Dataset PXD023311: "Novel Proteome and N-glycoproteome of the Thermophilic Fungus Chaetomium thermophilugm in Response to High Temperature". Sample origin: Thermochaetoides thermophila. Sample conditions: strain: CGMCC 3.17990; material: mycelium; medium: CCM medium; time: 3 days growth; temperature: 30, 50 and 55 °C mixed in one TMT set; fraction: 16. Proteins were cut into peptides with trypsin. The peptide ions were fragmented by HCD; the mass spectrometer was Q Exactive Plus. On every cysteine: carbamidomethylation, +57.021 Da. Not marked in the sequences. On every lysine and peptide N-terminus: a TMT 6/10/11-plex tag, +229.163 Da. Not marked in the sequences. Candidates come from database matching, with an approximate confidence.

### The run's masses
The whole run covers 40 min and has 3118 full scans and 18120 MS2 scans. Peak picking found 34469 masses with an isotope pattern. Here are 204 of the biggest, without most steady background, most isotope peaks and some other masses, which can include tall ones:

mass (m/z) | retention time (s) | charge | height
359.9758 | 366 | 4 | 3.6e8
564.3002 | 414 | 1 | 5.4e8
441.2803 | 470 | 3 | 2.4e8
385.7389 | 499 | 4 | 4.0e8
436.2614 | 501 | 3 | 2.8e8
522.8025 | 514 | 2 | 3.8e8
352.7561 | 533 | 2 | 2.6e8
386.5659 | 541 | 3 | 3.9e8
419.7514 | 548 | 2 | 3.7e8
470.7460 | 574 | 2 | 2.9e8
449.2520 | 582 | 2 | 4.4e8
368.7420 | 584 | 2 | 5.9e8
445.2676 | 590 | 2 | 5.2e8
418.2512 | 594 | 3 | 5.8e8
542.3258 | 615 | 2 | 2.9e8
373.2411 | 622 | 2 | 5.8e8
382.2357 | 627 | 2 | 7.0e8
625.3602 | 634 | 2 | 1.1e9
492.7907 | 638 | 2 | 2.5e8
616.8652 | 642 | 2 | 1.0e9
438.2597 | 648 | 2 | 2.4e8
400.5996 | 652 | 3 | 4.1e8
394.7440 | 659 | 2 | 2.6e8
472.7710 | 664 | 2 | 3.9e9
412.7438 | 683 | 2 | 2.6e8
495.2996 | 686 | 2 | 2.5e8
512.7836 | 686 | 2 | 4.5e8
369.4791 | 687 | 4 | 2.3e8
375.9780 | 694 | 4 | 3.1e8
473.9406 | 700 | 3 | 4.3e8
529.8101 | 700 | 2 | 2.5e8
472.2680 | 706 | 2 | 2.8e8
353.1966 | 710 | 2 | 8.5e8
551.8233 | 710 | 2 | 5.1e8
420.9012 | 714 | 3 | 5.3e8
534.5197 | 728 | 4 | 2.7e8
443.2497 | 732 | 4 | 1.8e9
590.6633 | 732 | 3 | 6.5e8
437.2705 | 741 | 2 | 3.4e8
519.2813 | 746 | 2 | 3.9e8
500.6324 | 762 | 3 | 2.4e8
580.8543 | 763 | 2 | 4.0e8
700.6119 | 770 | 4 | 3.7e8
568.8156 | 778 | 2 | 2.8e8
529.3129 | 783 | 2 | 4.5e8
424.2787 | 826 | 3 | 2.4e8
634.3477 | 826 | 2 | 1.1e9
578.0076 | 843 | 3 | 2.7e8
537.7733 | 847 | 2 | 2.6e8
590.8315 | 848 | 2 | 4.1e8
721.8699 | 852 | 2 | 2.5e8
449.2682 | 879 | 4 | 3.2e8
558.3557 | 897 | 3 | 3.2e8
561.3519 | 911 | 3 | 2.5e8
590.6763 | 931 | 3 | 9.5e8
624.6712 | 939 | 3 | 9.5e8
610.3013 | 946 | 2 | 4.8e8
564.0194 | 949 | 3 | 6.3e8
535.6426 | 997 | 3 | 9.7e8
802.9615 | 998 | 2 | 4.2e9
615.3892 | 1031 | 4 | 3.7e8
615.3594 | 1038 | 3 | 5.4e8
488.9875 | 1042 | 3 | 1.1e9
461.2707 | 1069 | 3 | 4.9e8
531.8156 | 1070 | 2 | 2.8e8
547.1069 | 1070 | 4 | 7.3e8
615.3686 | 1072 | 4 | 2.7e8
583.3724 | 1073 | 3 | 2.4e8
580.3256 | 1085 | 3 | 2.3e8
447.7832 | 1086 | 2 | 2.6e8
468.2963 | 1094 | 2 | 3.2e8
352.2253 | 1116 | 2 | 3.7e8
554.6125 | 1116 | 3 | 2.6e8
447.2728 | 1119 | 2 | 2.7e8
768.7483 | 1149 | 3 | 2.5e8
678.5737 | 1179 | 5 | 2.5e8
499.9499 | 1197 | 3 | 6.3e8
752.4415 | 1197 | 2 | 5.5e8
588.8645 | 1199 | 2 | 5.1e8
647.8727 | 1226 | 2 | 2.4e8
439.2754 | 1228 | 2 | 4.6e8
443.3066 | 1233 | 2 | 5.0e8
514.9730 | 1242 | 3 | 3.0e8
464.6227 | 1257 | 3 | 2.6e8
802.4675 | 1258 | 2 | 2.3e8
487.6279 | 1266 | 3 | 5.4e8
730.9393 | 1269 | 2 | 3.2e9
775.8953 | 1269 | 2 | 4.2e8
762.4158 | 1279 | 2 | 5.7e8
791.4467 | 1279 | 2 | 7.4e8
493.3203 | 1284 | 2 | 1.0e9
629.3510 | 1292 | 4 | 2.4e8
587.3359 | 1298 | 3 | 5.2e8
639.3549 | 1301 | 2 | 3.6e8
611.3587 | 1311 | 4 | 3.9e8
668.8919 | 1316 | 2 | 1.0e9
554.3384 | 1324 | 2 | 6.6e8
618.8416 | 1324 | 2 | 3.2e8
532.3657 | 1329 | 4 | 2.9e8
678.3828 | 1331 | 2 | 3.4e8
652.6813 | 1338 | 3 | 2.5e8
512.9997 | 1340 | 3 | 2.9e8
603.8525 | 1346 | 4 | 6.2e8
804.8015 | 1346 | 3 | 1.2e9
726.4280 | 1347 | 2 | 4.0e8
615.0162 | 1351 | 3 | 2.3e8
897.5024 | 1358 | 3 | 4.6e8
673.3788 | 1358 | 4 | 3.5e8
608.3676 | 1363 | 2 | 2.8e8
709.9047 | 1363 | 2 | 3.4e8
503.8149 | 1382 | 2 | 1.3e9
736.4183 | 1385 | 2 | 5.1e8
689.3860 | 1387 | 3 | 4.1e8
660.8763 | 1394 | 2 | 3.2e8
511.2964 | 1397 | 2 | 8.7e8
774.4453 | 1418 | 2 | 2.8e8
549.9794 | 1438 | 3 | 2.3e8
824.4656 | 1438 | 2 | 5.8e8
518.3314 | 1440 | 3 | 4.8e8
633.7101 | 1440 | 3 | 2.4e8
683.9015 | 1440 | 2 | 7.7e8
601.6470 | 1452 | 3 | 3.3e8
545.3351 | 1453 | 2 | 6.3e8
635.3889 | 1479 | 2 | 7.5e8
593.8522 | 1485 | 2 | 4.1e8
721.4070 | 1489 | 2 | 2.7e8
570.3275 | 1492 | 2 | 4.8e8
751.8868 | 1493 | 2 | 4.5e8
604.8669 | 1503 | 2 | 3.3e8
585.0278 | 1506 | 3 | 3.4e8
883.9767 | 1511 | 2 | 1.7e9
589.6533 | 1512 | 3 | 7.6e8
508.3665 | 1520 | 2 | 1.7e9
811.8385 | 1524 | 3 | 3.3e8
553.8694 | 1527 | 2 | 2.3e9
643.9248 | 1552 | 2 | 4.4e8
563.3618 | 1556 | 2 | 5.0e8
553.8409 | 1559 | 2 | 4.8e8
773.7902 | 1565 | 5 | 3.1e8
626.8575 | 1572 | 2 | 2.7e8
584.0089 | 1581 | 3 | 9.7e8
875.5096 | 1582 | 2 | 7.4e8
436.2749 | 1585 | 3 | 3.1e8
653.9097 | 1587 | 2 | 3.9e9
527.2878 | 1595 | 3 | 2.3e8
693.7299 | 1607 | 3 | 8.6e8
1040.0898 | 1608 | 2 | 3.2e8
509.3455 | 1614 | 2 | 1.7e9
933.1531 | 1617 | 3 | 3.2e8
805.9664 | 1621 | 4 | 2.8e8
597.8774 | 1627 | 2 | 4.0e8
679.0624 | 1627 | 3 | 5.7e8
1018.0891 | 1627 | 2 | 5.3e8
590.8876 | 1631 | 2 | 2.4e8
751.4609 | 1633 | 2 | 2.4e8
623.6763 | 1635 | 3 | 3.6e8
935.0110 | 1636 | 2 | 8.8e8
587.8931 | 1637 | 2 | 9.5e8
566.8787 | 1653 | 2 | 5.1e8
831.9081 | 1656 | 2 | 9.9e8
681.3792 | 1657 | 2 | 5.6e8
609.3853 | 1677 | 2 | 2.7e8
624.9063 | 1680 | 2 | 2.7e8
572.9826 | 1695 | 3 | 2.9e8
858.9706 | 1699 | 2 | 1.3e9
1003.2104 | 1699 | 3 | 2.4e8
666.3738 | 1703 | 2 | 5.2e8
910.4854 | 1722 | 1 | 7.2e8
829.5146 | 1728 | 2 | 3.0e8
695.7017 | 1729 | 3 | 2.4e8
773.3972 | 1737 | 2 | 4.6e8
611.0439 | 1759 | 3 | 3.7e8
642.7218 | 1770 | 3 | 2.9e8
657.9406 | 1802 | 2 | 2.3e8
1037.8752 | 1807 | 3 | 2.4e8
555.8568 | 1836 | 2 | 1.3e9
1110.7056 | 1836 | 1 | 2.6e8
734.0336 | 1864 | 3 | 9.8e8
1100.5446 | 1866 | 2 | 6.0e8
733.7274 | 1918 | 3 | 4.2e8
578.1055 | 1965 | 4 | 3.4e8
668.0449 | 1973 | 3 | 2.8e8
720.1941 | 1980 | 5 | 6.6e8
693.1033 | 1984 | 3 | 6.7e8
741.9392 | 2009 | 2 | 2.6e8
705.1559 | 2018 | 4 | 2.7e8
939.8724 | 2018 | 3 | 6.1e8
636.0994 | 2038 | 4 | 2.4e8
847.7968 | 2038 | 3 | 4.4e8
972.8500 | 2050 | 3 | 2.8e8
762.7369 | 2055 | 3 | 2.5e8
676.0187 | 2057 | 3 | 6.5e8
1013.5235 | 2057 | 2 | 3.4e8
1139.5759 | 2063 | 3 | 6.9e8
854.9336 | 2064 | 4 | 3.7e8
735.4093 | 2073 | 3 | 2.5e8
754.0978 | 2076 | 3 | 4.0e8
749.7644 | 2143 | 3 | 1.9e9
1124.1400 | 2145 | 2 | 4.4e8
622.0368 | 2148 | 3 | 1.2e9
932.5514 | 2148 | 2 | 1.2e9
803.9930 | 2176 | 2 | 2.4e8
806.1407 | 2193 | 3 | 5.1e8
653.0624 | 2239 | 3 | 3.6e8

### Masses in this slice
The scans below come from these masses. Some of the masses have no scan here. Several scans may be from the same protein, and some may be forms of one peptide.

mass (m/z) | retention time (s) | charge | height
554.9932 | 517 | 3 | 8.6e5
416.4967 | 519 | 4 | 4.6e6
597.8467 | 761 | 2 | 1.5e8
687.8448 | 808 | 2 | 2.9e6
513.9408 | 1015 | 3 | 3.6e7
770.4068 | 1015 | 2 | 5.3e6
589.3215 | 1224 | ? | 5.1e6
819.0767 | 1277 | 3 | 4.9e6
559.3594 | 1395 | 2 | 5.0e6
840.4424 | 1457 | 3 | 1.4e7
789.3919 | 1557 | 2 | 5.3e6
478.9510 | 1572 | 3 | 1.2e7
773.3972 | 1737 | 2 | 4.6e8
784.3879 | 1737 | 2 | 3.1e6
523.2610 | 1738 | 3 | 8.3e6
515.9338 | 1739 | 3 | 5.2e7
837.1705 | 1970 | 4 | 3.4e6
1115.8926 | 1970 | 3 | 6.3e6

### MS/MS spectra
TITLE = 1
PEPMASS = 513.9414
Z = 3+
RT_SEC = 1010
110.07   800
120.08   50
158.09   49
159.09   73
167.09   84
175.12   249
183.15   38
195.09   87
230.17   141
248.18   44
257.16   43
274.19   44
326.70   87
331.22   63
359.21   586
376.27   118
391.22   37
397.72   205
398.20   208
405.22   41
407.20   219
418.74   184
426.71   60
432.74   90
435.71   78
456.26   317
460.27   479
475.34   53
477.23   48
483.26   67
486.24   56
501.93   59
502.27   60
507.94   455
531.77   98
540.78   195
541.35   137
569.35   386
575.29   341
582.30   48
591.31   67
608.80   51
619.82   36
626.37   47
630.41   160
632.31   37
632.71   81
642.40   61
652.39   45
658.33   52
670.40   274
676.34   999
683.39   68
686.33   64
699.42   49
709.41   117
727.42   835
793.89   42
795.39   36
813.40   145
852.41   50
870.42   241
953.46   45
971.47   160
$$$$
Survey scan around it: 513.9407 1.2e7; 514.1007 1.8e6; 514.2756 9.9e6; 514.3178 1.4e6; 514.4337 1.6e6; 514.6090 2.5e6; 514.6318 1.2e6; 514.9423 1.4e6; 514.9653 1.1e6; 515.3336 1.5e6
Top candidate: EPLTGHTDWVR, 99%
Ions assigned: y1 175.12, y2 274.19, y3 460.27, y4 575.29, y5 676.34, y6 813.40, y6 2+ 407.20, y7 870.42, y7 2+ 435.71, y8 971.47, y8 2+ 486.24, y10 2+ 591.31, b1 359.21, b2 456.26, b3 569.35, b4 670.40, b5 727.42, b6 2+ 432.74, b7 2+ 483.26, b8 2+ 540.78, y1-NH3 158.09, y2-NH3 257.16, y5-H2O 658.33, y6-H2O 795.39, y6-H2O 2+ 398.20, y7-H2O 852.41, y7-H2O 2+ 426.71, y8-H2O 953.46, y8-H2O 2+ 477.23, y10-H2O 2+ 582.30, b4-H2O 652.39, b5-H2O 709.41, b8-H2O 2+ 531.77, a1 331.22, a3 541.35, a4 642.40, a5 699.42, prec-H2O 3+ 507.94, int GH-CO 167.09, int GH 195.09, imm. H 110.07, imm. W 159.09, cleaved tag 230.17

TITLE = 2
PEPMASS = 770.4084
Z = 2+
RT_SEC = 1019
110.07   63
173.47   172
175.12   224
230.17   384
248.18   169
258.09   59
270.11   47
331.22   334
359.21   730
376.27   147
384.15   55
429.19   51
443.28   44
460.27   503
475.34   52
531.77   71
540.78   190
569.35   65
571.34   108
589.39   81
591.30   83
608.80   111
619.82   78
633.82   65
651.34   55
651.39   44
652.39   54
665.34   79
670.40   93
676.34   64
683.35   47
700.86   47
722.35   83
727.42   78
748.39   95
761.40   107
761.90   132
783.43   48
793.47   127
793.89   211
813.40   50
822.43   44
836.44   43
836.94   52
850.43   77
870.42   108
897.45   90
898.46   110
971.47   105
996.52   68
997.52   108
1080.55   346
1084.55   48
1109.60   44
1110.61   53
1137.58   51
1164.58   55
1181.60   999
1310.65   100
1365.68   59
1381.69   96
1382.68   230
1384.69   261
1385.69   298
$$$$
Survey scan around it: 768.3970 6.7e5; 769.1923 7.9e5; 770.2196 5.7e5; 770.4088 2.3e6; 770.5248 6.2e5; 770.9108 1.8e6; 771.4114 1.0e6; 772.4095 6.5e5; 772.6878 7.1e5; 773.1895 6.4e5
Same neutral mass as scan 1, at another charge and at about the same time. The peaks in common include that scan's b8 2+, y1, y3, y5, y6, y7, y8 and y10 2+.
Top candidate: EPLTGHTDWVR, 99%
Ions assigned: y1 175.12, y3 460.27, y5 676.34, y6 813.40, y7 870.42, y8 971.47, y9 1084.55, y10 1181.60, y10 2+ 591.30, b1 359.21, b3 569.35, b4 670.40, b5 727.42, b8 1080.55, b8 2+ 540.78, b9 2+ 633.82, b10 2+ 683.35, y10-NH3 1164.58, b4-H2O 652.39, b8-H2O 2+ 531.77, a1 331.22, prec-H2O 2+ 761.40, prec-NH3 2+ 761.90, imm. H 110.07, cleaved tag 230.17

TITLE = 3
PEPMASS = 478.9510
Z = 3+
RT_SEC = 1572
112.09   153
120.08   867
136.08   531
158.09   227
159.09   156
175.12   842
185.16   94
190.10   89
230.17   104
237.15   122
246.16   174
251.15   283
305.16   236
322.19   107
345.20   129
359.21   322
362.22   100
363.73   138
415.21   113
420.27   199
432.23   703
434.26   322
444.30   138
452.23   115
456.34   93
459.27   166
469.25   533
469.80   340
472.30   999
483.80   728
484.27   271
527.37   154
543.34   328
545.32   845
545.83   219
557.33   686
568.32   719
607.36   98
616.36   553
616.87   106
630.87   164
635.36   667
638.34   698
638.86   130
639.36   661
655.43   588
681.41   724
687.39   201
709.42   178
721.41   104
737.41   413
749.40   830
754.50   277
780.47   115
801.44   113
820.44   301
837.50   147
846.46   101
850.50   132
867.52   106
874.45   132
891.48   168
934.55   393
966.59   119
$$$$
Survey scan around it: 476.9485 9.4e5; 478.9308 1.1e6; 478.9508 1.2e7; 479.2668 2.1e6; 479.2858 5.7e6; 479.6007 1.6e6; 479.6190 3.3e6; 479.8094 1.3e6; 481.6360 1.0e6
Top candidate: DRPGVLVFFR, 99%
Ions assigned: y1 175.12, y2 322.19, y3 469.25, y4 568.32, y5 681.41, y6 780.47, y7 837.50, y8 934.55, y9 2+ 545.83, b1 345.20, b2 2+ 251.15, b6 867.52, b6 2+ 434.26, b7 966.59, b7 2+ 483.80, b8 2+ 557.33, b9 2+ 630.87, y1-NH3 158.09, y2-NH3 305.16, y3-NH3 452.23, b2-NH3 484.27, b4-NH3 638.34, b5-NH3 737.41, b6-NH3 850.50, imm. R-NH3 112.09, imm. F 120.08, cleaved tag 230.17

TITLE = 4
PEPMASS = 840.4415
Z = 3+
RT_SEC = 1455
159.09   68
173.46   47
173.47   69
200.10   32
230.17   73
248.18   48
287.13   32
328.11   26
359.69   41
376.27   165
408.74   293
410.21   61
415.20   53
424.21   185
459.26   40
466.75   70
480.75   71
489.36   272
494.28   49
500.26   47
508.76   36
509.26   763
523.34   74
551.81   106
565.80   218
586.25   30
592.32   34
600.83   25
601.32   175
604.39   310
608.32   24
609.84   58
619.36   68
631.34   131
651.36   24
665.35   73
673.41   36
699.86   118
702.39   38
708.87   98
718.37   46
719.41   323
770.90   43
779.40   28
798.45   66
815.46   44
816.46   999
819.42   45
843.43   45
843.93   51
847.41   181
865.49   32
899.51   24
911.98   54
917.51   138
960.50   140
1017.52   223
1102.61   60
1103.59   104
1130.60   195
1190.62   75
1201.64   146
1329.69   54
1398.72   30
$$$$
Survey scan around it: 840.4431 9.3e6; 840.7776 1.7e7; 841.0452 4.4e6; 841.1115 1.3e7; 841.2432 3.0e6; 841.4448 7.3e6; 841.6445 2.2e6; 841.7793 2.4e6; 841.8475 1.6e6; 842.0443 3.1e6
Top candidate: TYHSEIGIAQSWTPN(deam)DLK, 99%
Ions assigned: y1 376.27, y2 489.36, y3 604.39, y4 719.41, y5 816.46, y5 2+ 408.74, y6 917.51, y6 2+ 459.26, y7 1103.59, y8 1190.62, b2 494.28, b3 631.34, b4 718.37, b4 2+ 359.69, b5 847.41, b5 2+ 424.21, b6 960.50, b6 2+ 480.75, b7 1017.52, b7 2+ 509.26, b8 1130.60, b8 2+ 565.80, b9 1201.64, b9 2+ 601.32, b10 1329.69, b10 2+ 665.35, b11 2+ 708.87, y4-NH3 702.39, y5-H2O 798.45, y6-H2O 899.51, b5-H2O 2+ 415.20, b7-H2O 2+ 500.26, b9-H2O 2+ 592.32, b11-H2O 1398.72, b11-H2O 2+ 699.86, b13-H2O 2+ 843.43, a5 819.42, a8 1102.61, int AQ 200.10, int AQS 287.13, int PN(deam)D 328.11, imm. W 159.09, cleaved tag 230.17, b13-H2O 2+ 13C 843.93

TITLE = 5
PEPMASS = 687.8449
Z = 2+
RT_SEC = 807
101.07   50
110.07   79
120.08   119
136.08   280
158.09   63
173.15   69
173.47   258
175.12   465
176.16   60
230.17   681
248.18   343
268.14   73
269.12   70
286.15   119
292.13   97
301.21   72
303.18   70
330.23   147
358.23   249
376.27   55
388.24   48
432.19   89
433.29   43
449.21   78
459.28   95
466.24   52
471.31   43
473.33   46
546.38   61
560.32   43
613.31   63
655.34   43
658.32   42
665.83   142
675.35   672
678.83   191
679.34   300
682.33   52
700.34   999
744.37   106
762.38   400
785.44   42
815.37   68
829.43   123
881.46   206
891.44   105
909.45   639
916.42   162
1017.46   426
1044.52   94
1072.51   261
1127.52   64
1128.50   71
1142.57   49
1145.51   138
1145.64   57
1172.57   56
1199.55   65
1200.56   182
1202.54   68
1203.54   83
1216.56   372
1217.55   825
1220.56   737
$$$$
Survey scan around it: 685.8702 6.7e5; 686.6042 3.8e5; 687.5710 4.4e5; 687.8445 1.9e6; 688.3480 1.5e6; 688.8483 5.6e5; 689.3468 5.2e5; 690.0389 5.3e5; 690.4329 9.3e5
Top candidate: QTTDSFYQR, 99%
Ions assigned: y1 175.12, y2 303.18, y3 466.24, y4 613.31, y5 700.34, y6 815.37, y7 916.42, y8 1017.46, b1 358.23, b2 459.28, b3 560.32, b4 675.35, b5 762.38, b6 909.45, b7 1072.51, y1-NH3 158.09, y2-NH3 286.15, y3-NH3 449.21, y5-H2O 682.33, b4-NH3 658.32, b5-H2O 744.37, b6-H2O 891.44, a1 330.23, a6 881.46, a7 1044.52, prec-H2O 2+ 678.83, prec-NH3 2+ 679.34, int YQ 292.13, imm. Q 101.07, imm. F 120.08, imm. Y 136.08, cleaved tag 230.17

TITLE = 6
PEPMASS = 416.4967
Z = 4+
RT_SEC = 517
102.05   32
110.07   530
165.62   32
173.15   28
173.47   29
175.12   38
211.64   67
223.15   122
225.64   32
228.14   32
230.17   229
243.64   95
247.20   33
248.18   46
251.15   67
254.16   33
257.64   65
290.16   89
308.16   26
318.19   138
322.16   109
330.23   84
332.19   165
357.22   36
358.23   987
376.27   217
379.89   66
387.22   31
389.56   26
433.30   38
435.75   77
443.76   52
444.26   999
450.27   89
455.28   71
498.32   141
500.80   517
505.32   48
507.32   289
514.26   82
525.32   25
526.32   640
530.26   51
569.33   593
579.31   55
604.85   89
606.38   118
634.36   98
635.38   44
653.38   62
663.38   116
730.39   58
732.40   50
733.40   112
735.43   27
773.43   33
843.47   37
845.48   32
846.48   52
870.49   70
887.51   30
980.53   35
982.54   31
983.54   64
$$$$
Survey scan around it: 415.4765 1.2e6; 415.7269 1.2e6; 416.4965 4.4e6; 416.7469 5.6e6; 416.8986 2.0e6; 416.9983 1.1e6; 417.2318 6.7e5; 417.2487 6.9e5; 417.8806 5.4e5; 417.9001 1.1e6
Top candidate: QPAHIPREEK, 99%
Ions assigned: y1 376.27, y2 505.32, y3 634.36, y5 887.51, y5 2+ 444.26, y6 2+ 500.80, y7 2+ 569.33, y7 3+ 379.89, y8 2+ 604.85, y9 2+ 653.38, b1 358.23, b2 455.28, b3 526.32, b4 663.38, b4 2+ 332.19, y4-NH3 773.43, y4-NH3 2+ 387.22, y5-NH3 870.49, y5-NH3 2+ 435.75, a1 330.23, a3 498.32, a4 635.38, int HI-CO 223.15, int HI 251.15, int PR 254.16, imm. E 102.05, imm. H 110.07, cleaved tag 230.17

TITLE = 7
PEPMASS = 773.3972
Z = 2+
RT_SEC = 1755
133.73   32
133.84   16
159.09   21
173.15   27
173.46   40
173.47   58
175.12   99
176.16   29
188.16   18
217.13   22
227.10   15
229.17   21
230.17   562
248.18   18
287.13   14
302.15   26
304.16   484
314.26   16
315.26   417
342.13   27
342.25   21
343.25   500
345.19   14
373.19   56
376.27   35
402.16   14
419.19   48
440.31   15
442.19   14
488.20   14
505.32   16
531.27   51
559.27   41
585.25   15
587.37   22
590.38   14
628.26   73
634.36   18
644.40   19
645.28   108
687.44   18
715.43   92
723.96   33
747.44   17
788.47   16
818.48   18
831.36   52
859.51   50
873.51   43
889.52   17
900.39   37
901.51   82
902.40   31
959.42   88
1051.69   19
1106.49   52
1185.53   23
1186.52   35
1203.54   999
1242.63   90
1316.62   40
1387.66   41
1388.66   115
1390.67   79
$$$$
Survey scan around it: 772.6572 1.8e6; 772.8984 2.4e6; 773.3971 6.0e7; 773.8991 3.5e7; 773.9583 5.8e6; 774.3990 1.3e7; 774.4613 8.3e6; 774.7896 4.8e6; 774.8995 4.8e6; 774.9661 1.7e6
Top candidate: IPFGAWPEDER, 99%
Ions assigned: y1 175.12, y2 304.16, y3 419.19, y5 645.28, y6 831.36, y7 902.40, y8 959.42, y9 1106.49, y10 1203.54, b1 343.25, b2 440.31, b3 587.37, b4 644.40, b5 715.43, b6 901.51, b9 1242.63, y2-NH3 287.13, y3-NH3 402.16, y5-NH3 628.26, y10-H2O 1185.53, y10-NH3 1186.52, a1 315.26, a5 687.44, a6 873.51, int PE 227.10, int PFG 302.15, int PED 342.13, int PFGA 373.19, int PFGAW 559.27, imm. W 159.09, cleaved tag 230.17

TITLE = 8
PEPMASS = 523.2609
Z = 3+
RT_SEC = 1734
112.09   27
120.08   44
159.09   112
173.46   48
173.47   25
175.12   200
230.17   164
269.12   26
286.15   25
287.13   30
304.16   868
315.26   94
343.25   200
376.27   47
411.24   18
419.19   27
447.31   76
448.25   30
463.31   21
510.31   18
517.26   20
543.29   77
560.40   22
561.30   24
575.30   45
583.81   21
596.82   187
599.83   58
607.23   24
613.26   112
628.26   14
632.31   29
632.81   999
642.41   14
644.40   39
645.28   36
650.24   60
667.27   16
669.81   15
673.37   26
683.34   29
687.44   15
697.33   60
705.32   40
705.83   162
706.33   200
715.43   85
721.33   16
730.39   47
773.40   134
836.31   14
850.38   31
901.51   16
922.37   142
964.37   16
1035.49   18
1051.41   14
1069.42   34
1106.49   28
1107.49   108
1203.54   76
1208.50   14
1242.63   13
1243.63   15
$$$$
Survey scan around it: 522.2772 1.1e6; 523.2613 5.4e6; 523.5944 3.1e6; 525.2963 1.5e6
Compared with scan 7, this peptide measures about 21.98 Da heavier. The peaks in common include that scan's b1, b4, b5, b6, y1, y2 and y3. Shifted by that mass: that scan's y5 to 667.27.
Top candidate: IPFGAWPEDER, carrying a sodium ion in place of a proton (+21.982 Da) at an undetermined site, 90%
Ions assigned: y1 175.12, y2 304.16, y3 419.19, y5 667.27, y10 2+ 613.26, b1 343.25, b4 644.40, b5 715.43, b6 901.51, y2-H2O 286.15, y2-NH3 287.13, y5-NH3 650.24, y6-NH3 836.31, y8-NH3 964.37, y10-NH3 1208.50, a1 315.26, a5 687.44, prec-H2O 3+ 517.26, imm. R-NH3 112.09, imm. F 120.08, imm. W 159.09, cleaved tag 230.17

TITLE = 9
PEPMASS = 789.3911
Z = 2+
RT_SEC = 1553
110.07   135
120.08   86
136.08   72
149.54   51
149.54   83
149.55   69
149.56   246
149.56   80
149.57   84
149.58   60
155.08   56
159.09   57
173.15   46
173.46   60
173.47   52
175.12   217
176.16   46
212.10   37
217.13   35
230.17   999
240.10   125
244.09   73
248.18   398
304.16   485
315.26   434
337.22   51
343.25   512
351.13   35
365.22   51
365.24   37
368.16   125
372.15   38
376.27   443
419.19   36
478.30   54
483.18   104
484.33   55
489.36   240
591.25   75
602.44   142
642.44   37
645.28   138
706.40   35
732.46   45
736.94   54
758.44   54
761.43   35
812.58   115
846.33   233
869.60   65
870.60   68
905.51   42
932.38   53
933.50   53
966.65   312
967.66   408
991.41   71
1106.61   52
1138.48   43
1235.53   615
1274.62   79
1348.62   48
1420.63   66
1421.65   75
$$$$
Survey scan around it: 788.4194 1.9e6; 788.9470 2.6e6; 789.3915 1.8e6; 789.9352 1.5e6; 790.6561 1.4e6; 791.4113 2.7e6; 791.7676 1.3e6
Compared with scan 7, the neutral mass is about 31.99 Da heavier. Shared peaks include scan 7's b1, y1, y2, y3 and y5. Shifted by that mass: that scan's b6 to 933.50, b9 to 1274.62, y8 to 991.41, y9 to 1138.48, y10 to 1235.53.
Top candidate: IPFGAW(diox)PEDER, 90%
Ions assigned: y1 175.12, y2 304.16, y3 419.19, y5 645.28, y8 991.41, y9 1138.48, y10 1235.53, b1 343.25, b6 933.50, b9 1274.62, y6-NH3 846.33, a1 315.26, a6 905.51, int PFGAW(diox) 591.25, imm. F 120.08, imm. W 159.09, cleaved tag 230.17

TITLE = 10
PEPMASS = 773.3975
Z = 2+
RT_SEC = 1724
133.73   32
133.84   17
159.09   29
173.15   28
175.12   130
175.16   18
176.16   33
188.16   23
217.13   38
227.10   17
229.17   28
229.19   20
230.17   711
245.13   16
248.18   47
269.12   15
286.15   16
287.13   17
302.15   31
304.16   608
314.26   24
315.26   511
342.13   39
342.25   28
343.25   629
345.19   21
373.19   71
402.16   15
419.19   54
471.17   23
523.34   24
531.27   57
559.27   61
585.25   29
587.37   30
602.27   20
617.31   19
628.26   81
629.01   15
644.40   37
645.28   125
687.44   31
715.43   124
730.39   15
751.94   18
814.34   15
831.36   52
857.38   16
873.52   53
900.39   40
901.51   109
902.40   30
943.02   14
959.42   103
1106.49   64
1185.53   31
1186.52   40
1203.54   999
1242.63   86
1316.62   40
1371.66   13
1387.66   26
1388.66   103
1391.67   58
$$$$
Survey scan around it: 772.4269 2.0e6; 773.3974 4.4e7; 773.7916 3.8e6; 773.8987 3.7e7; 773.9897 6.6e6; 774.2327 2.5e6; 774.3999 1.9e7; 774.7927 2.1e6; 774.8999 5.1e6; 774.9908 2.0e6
The same precursor as scan 7. The peaks in common include that scan's y2, y3, y5, y6, y7, y8, y9 and y10.
Top candidate: IPFGAWPEDER, 99%
Ions assigned: y1 175.12, y2 304.16, y3 419.19, y5 645.28, y6 831.36, y7 902.40, y8 959.42, y9 1106.49, y10 1203.54, y10 2+ 602.27, b1 343.25, b3 587.37, b4 644.40, b5 715.43, b6 901.51, b9 1242.63, y2-H2O 286.15, y2-NH3 287.13, y3-NH3 402.16, y5-NH3 628.26, y6-NH3 814.34, y10-H2O 1185.53, y10-NH3 1186.52, a1 315.26, a5 687.44, a6 873.52, int PF-CO 217.13, int PE 227.10, int PF 245.13, int PFG 302.15, int PED 342.13, int PFGA 373.19, int PEDE 471.17, int PFGAW 559.27, imm. W 159.09, cleaved tag 230.17

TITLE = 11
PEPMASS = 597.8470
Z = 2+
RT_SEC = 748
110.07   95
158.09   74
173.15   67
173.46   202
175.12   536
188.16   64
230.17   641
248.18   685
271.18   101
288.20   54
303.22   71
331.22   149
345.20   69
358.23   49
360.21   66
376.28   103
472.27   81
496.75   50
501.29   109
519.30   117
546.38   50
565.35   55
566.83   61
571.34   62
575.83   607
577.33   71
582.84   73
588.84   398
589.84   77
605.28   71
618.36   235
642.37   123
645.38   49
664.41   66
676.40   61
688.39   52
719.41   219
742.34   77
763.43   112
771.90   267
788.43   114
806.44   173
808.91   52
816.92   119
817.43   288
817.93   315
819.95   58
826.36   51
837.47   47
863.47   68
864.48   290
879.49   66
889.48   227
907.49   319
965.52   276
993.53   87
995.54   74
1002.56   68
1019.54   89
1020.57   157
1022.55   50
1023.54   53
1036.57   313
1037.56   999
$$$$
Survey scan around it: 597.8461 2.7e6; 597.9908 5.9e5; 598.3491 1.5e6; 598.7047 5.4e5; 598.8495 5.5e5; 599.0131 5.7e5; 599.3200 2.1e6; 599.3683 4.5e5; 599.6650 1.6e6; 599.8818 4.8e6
Top candidate: TTSVTSTLR, 99%
Ions assigned: y1 175.12, y2 288.20, y5 577.33, y6 676.40, y7 763.43, y8 864.48, b1 331.22, b3 519.30, b4 618.36, b5 719.41, b6 806.44, b7 907.49, b8 1020.57, y1-NH3 158.09, y2-NH3 271.18, b3-H2O 501.29, b6-H2O 788.43, b7-H2O 889.48, b8-H2O 1002.56, a1 303.22, a7 879.49, prec-H2O 2+ 588.84, cleaved tag 230.17

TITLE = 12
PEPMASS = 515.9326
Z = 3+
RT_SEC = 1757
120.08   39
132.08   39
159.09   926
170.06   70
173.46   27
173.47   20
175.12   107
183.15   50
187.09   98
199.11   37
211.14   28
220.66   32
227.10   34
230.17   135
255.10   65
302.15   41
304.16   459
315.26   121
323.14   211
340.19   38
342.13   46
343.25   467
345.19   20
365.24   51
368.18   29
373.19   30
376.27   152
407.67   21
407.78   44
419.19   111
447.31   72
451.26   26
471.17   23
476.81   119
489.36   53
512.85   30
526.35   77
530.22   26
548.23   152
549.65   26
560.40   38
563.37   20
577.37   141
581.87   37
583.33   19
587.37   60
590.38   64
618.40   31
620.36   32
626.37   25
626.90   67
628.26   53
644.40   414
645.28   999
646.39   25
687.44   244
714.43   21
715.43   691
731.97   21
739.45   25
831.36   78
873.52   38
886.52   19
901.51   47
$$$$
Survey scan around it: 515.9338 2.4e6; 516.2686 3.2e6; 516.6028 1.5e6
Same neutral mass as scan 7, at another charge and at about the same time. The peaks in common include scan 7's b4, b5, b6, y1, y2, y3, y5 and y6.
Top candidate: IPFGAWPEDER, 99%
Ions assigned: y1 175.12, y2 304.16, y3 419.19, y4 548.23, y5 645.28, y5 2+ 323.14, y6 831.36, b1 343.25, b3 587.37, b4 644.40, b5 715.43, b6 901.51, y4-H2O 530.22, y5-NH3 628.26, y6-NH3 2+ 407.67, a1 315.26, a5 687.44, a6 873.52, int PE-CO 199.11, int PE 227.10, int PFG 302.15, int PED 342.13, int PFGA 373.19, int PEDE 471.17, imm. F 120.08, imm. W 159.09, cleaved tag 230.17

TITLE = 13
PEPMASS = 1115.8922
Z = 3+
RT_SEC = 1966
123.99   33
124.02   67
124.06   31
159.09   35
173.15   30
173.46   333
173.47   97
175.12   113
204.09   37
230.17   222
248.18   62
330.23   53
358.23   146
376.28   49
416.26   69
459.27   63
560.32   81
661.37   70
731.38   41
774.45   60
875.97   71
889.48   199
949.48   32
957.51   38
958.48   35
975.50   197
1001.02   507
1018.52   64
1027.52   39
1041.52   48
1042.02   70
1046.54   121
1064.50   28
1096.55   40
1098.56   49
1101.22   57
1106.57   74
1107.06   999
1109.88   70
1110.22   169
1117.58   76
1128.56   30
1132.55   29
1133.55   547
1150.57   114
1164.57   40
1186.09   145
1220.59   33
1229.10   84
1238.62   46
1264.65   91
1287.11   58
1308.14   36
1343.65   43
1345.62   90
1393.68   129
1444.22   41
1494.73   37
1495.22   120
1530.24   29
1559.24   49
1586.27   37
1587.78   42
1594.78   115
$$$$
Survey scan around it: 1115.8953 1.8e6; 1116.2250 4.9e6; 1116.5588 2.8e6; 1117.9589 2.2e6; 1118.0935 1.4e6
Top candidate: QTTTLDEDPDSYKEFAAPFWEQLR, 99%
Ions assigned: y1 175.12, y3 416.26, y5 731.38, y7 975.50, y8 1046.54, y9 1117.58, y10 1264.65, y11 1393.68, y12 2+ 875.97, y13 2+ 957.51, y14 2+ 1001.02, y16 2+ 1107.06, y17 2+ 1164.57, y18 2+ 1229.10, y22 2+ 1444.22, y23 2+ 1494.73, b1 358.23, b2 459.27, b3 560.32, b4 661.37, b5 774.45, b6 889.48, b7 1018.52, b8 1133.55, b10 1345.62, b14 2+ 1041.52, b16 2+ 1150.57, b17 2+ 1186.09, b19 2+ 1308.14, b23 2+ 1586.27, y7-NH3 958.48, y16-NH3 2+ 1098.56, y18-NH3 2+ 1220.59, a1 330.23, prec-H2O 3+ 1109.88, prec-NH3 3+ 1110.22, int PDSYKE 949.48, imm. W 159.09, cleaved tag 230.17, b14 2+ 13C 1042.02, y23 2+ 13C 1495.22

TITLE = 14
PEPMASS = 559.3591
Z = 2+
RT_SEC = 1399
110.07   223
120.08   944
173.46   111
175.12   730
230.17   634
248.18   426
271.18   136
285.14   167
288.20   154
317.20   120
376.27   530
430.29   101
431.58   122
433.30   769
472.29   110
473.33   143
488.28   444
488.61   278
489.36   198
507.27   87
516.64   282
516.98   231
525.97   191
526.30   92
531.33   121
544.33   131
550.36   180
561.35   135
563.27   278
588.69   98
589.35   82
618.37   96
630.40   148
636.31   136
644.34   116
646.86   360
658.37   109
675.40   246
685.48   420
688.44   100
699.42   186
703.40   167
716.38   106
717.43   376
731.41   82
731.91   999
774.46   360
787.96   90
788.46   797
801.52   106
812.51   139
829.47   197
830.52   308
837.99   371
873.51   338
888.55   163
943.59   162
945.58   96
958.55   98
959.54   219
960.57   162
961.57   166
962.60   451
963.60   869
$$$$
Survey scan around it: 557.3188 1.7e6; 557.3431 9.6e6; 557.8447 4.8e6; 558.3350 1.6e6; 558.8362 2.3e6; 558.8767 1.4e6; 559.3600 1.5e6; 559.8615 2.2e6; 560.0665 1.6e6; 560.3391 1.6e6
Top candidate: SLTVSLIR, 99%
Ions assigned: y1 175.12, y2 288.20, y6 688.44, y7 801.52, b1 317.20, b2 430.29, b3 531.33, b4 630.40, b5 717.43, b6 830.52, b7 943.59, y2-NH3 271.18, b5-H2O 699.42, b6-H2O 812.51, prec-H2O 2+ 550.36, cleaved tag 230.17

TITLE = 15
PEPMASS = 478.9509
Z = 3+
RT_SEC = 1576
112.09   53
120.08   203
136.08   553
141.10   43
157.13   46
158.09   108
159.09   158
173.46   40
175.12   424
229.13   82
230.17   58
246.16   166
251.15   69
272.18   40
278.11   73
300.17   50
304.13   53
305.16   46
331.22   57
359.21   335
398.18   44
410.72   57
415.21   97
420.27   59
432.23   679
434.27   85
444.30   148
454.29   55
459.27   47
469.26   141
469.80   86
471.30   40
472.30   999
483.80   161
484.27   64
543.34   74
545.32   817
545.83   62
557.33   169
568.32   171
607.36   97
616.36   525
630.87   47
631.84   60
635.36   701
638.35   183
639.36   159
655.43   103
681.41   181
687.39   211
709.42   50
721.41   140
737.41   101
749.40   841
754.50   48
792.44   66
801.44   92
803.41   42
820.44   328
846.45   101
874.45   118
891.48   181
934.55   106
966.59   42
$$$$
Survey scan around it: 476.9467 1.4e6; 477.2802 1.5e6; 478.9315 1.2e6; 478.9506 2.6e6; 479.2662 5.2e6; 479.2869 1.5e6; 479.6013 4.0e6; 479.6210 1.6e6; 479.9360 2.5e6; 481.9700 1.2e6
The same precursor as scan 3 and at about the same time. The peaks in common include scan 3's b8 2+, b9 2+, y1, y3, y4, y5, y8 and y9 2+.
Top candidate: DRPGVLVFFR, 99%
Ions assigned: y1 175.12, y3 469.26, y4 568.32, y5 681.41, y8 934.55, y9 2+ 545.83, b2 2+ 251.15, b6 2+ 434.27, b7 966.59, b7 2+ 483.80, b8 2+ 557.33, b9 2+ 630.87, y1-NH3 158.09, y2-NH3 305.16, b2-NH3 484.27, b4-NH3 638.35, b5-NH3 737.41, imm. R-NH3 112.09, imm. F 120.08, cleaved tag 230.17

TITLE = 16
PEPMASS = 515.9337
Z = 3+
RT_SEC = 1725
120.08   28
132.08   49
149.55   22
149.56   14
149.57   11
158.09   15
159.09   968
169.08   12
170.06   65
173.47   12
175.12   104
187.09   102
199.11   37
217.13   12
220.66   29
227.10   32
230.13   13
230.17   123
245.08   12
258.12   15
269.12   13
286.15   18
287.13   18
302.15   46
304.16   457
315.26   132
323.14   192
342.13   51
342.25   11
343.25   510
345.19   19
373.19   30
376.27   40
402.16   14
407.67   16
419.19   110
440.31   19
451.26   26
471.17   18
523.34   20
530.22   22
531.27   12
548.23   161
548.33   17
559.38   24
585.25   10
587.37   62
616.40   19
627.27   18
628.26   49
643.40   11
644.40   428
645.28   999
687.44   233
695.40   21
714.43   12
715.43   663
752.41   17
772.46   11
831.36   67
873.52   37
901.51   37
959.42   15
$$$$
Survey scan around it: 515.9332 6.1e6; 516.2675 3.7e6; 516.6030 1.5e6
Same neutral mass as scan 7, at another charge and at about the same time. The peaks in common include that scan's b5, b6, y1, y2, y3, y5, y6 and y8.
Top candidate: IPFGAWPEDER, 99%
Ions assigned: y1 175.12, y2 304.16, y3 419.19, y4 548.23, y5 645.28, y5 2+ 323.14, y6 831.36, y8 959.42, b1 343.25, b2 440.31, b3 587.37, b4 644.40, b5 715.43, b6 901.51, y1-NH3 158.09, y2-H2O 286.15, y2-NH3 287.13, y3-NH3 402.16, y4-H2O 530.22, y5-H2O 627.27, y5-NH3 628.26, y6-NH3 2+ 407.67, a1 315.26, a3 559.38, a4 616.40, a5 687.44, a6 873.52, int PE-CO 199.11, int PE 227.10, int AW-CO 230.13, int ED 245.08, int AW 258.12, int PFG 302.15, int PED 342.13, int PFGA 373.19, int PEDE 471.17, imm. F 120.08, imm. W 159.09, cleaved tag 230.17

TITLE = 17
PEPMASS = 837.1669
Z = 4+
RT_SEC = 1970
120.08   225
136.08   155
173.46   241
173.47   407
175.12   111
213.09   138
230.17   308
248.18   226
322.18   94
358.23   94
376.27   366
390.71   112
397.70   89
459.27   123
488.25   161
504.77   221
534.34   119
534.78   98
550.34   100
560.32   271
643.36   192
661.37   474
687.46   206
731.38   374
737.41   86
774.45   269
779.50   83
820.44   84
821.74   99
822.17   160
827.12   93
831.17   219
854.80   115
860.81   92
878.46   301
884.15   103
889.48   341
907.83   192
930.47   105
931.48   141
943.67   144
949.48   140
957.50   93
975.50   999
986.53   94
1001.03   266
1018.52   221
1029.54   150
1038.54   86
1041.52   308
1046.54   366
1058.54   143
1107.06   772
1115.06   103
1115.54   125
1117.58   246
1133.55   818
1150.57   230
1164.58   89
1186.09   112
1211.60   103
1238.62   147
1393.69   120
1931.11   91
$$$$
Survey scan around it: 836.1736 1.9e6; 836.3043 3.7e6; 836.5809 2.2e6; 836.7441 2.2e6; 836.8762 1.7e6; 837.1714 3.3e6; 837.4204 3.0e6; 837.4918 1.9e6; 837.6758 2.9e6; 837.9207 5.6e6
Same neutral mass as scan 13, at another charge and at about the same time. The peaks in common include that scan's y7, y8, y9, y11, y13 2+, y14 2+, y16 2+ and y17 2+.
Top candidate: QTTTLDEDPDSYKEFAAPFWEQLR, 99%
Ions assigned: y1 175.12, y5 731.38, y6 878.46, y7 975.50, y7 2+ 488.25, y8 1046.54, y9 1117.58, y11 1393.69, y13 2+ 957.50, y14 2+ 1001.03, y15 2+ 1058.54, y16 2+ 1107.06, y17 2+ 1164.58, b1 358.23, b2 459.27, b3 560.32, b4 661.37, b5 774.45, b6 889.48, b7 1018.52, b8 1133.55, b14 2+ 1041.52, b15 2+ 1115.06, b16 2+ 1150.57, b17 2+ 1186.09, b4-H2O 643.36, b8-H2O 1115.54, int DP 213.09, int SYKE 737.41, int PDSYK 820.44, int PDSYKE 949.48, imm. F 120.08, imm. Y 136.08, cleaved tag 230.17

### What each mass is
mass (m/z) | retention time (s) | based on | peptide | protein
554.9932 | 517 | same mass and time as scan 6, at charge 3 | QPAHIPREEK | Putative ATP-binding cassette (ABC) transporter protein (G0S9N5)
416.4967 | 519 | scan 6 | QPAHIPREEK | Putative ATP-binding cassette (ABC) transporter protein (G0S9N5)
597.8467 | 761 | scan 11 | TTSVTSTLR | Methyltransferase-like protein (G0S816)
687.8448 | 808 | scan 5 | QTTDSFYQR | Putative ATP-binding cassette (ABC) transporter protein (G0S9N5)
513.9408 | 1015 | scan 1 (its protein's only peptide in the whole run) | EPLTGHTDWVR | SEC13 (rests on one peptide)
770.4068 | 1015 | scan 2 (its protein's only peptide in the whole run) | EPLTGHTDWVR | SEC13 (rests on one peptide)
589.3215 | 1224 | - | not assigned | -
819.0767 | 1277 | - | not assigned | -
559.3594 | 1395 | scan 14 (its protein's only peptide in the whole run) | SLTVSLIR | Calcium-transporting ATPase (G0SBD2) (rests on one peptide)
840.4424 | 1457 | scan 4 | TYHSEIGIAQSWTPN(deam)DLK | Methyltransferase-like protein (G0S816)
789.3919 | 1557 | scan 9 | IPFGAW(diox)PEDER | Methyltransferase-like protein (G0S816)
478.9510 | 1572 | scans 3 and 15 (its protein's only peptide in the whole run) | DRPGVLVFFR | General alpha-glucoside permease (G0S6X5) (rests on one peptide)
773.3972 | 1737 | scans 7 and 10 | IPFGAWPEDER | Methyltransferase-like protein (G0S816)
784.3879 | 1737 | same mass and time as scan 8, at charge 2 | IPFGAWPEDER with a sodium ion in place of a proton (+21.982 Da); the site is not settled | Methyltransferase-like protein (G0S816)
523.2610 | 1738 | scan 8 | IPFGAWPEDER with a sodium ion in place of a proton (+21.982 Da); the site is not settled | Methyltransferase-like protein (G0S816)
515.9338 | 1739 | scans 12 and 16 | IPFGAWPEDER | Methyltransferase-like protein (G0S816)
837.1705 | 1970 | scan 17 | QTTTLDEDPDSYKEFAAPFWEQLR | Putative ATP-binding cassette (ABC) transporter protein (G0S9N5)
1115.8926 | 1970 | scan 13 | QTTTLDEDPDSYKEFAAPFWEQLR | Putative ATP-binding cassette (ABC) transporter protein (G0S9N5)

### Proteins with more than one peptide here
- Scans 4, 7, 8, 9, 10, 11, 12 and 16: 3 peptides of Methyltransferase-like protein (CTHT_0029030, G0S816, Chaetomium thermophilum). These scans cover residues 53-61, 70-87 and 277-287 of its 355 residues.
- Scans 5, 6, 13 and 17: 3 peptides of Putative ATP-binding cassette (ABC) transporter protein (CTHT_0046530, G0S9N5, Chaetomium thermophilum). These scans cover residues 585-593, 1011-1020 and 1205-1228 of its 1552 residues.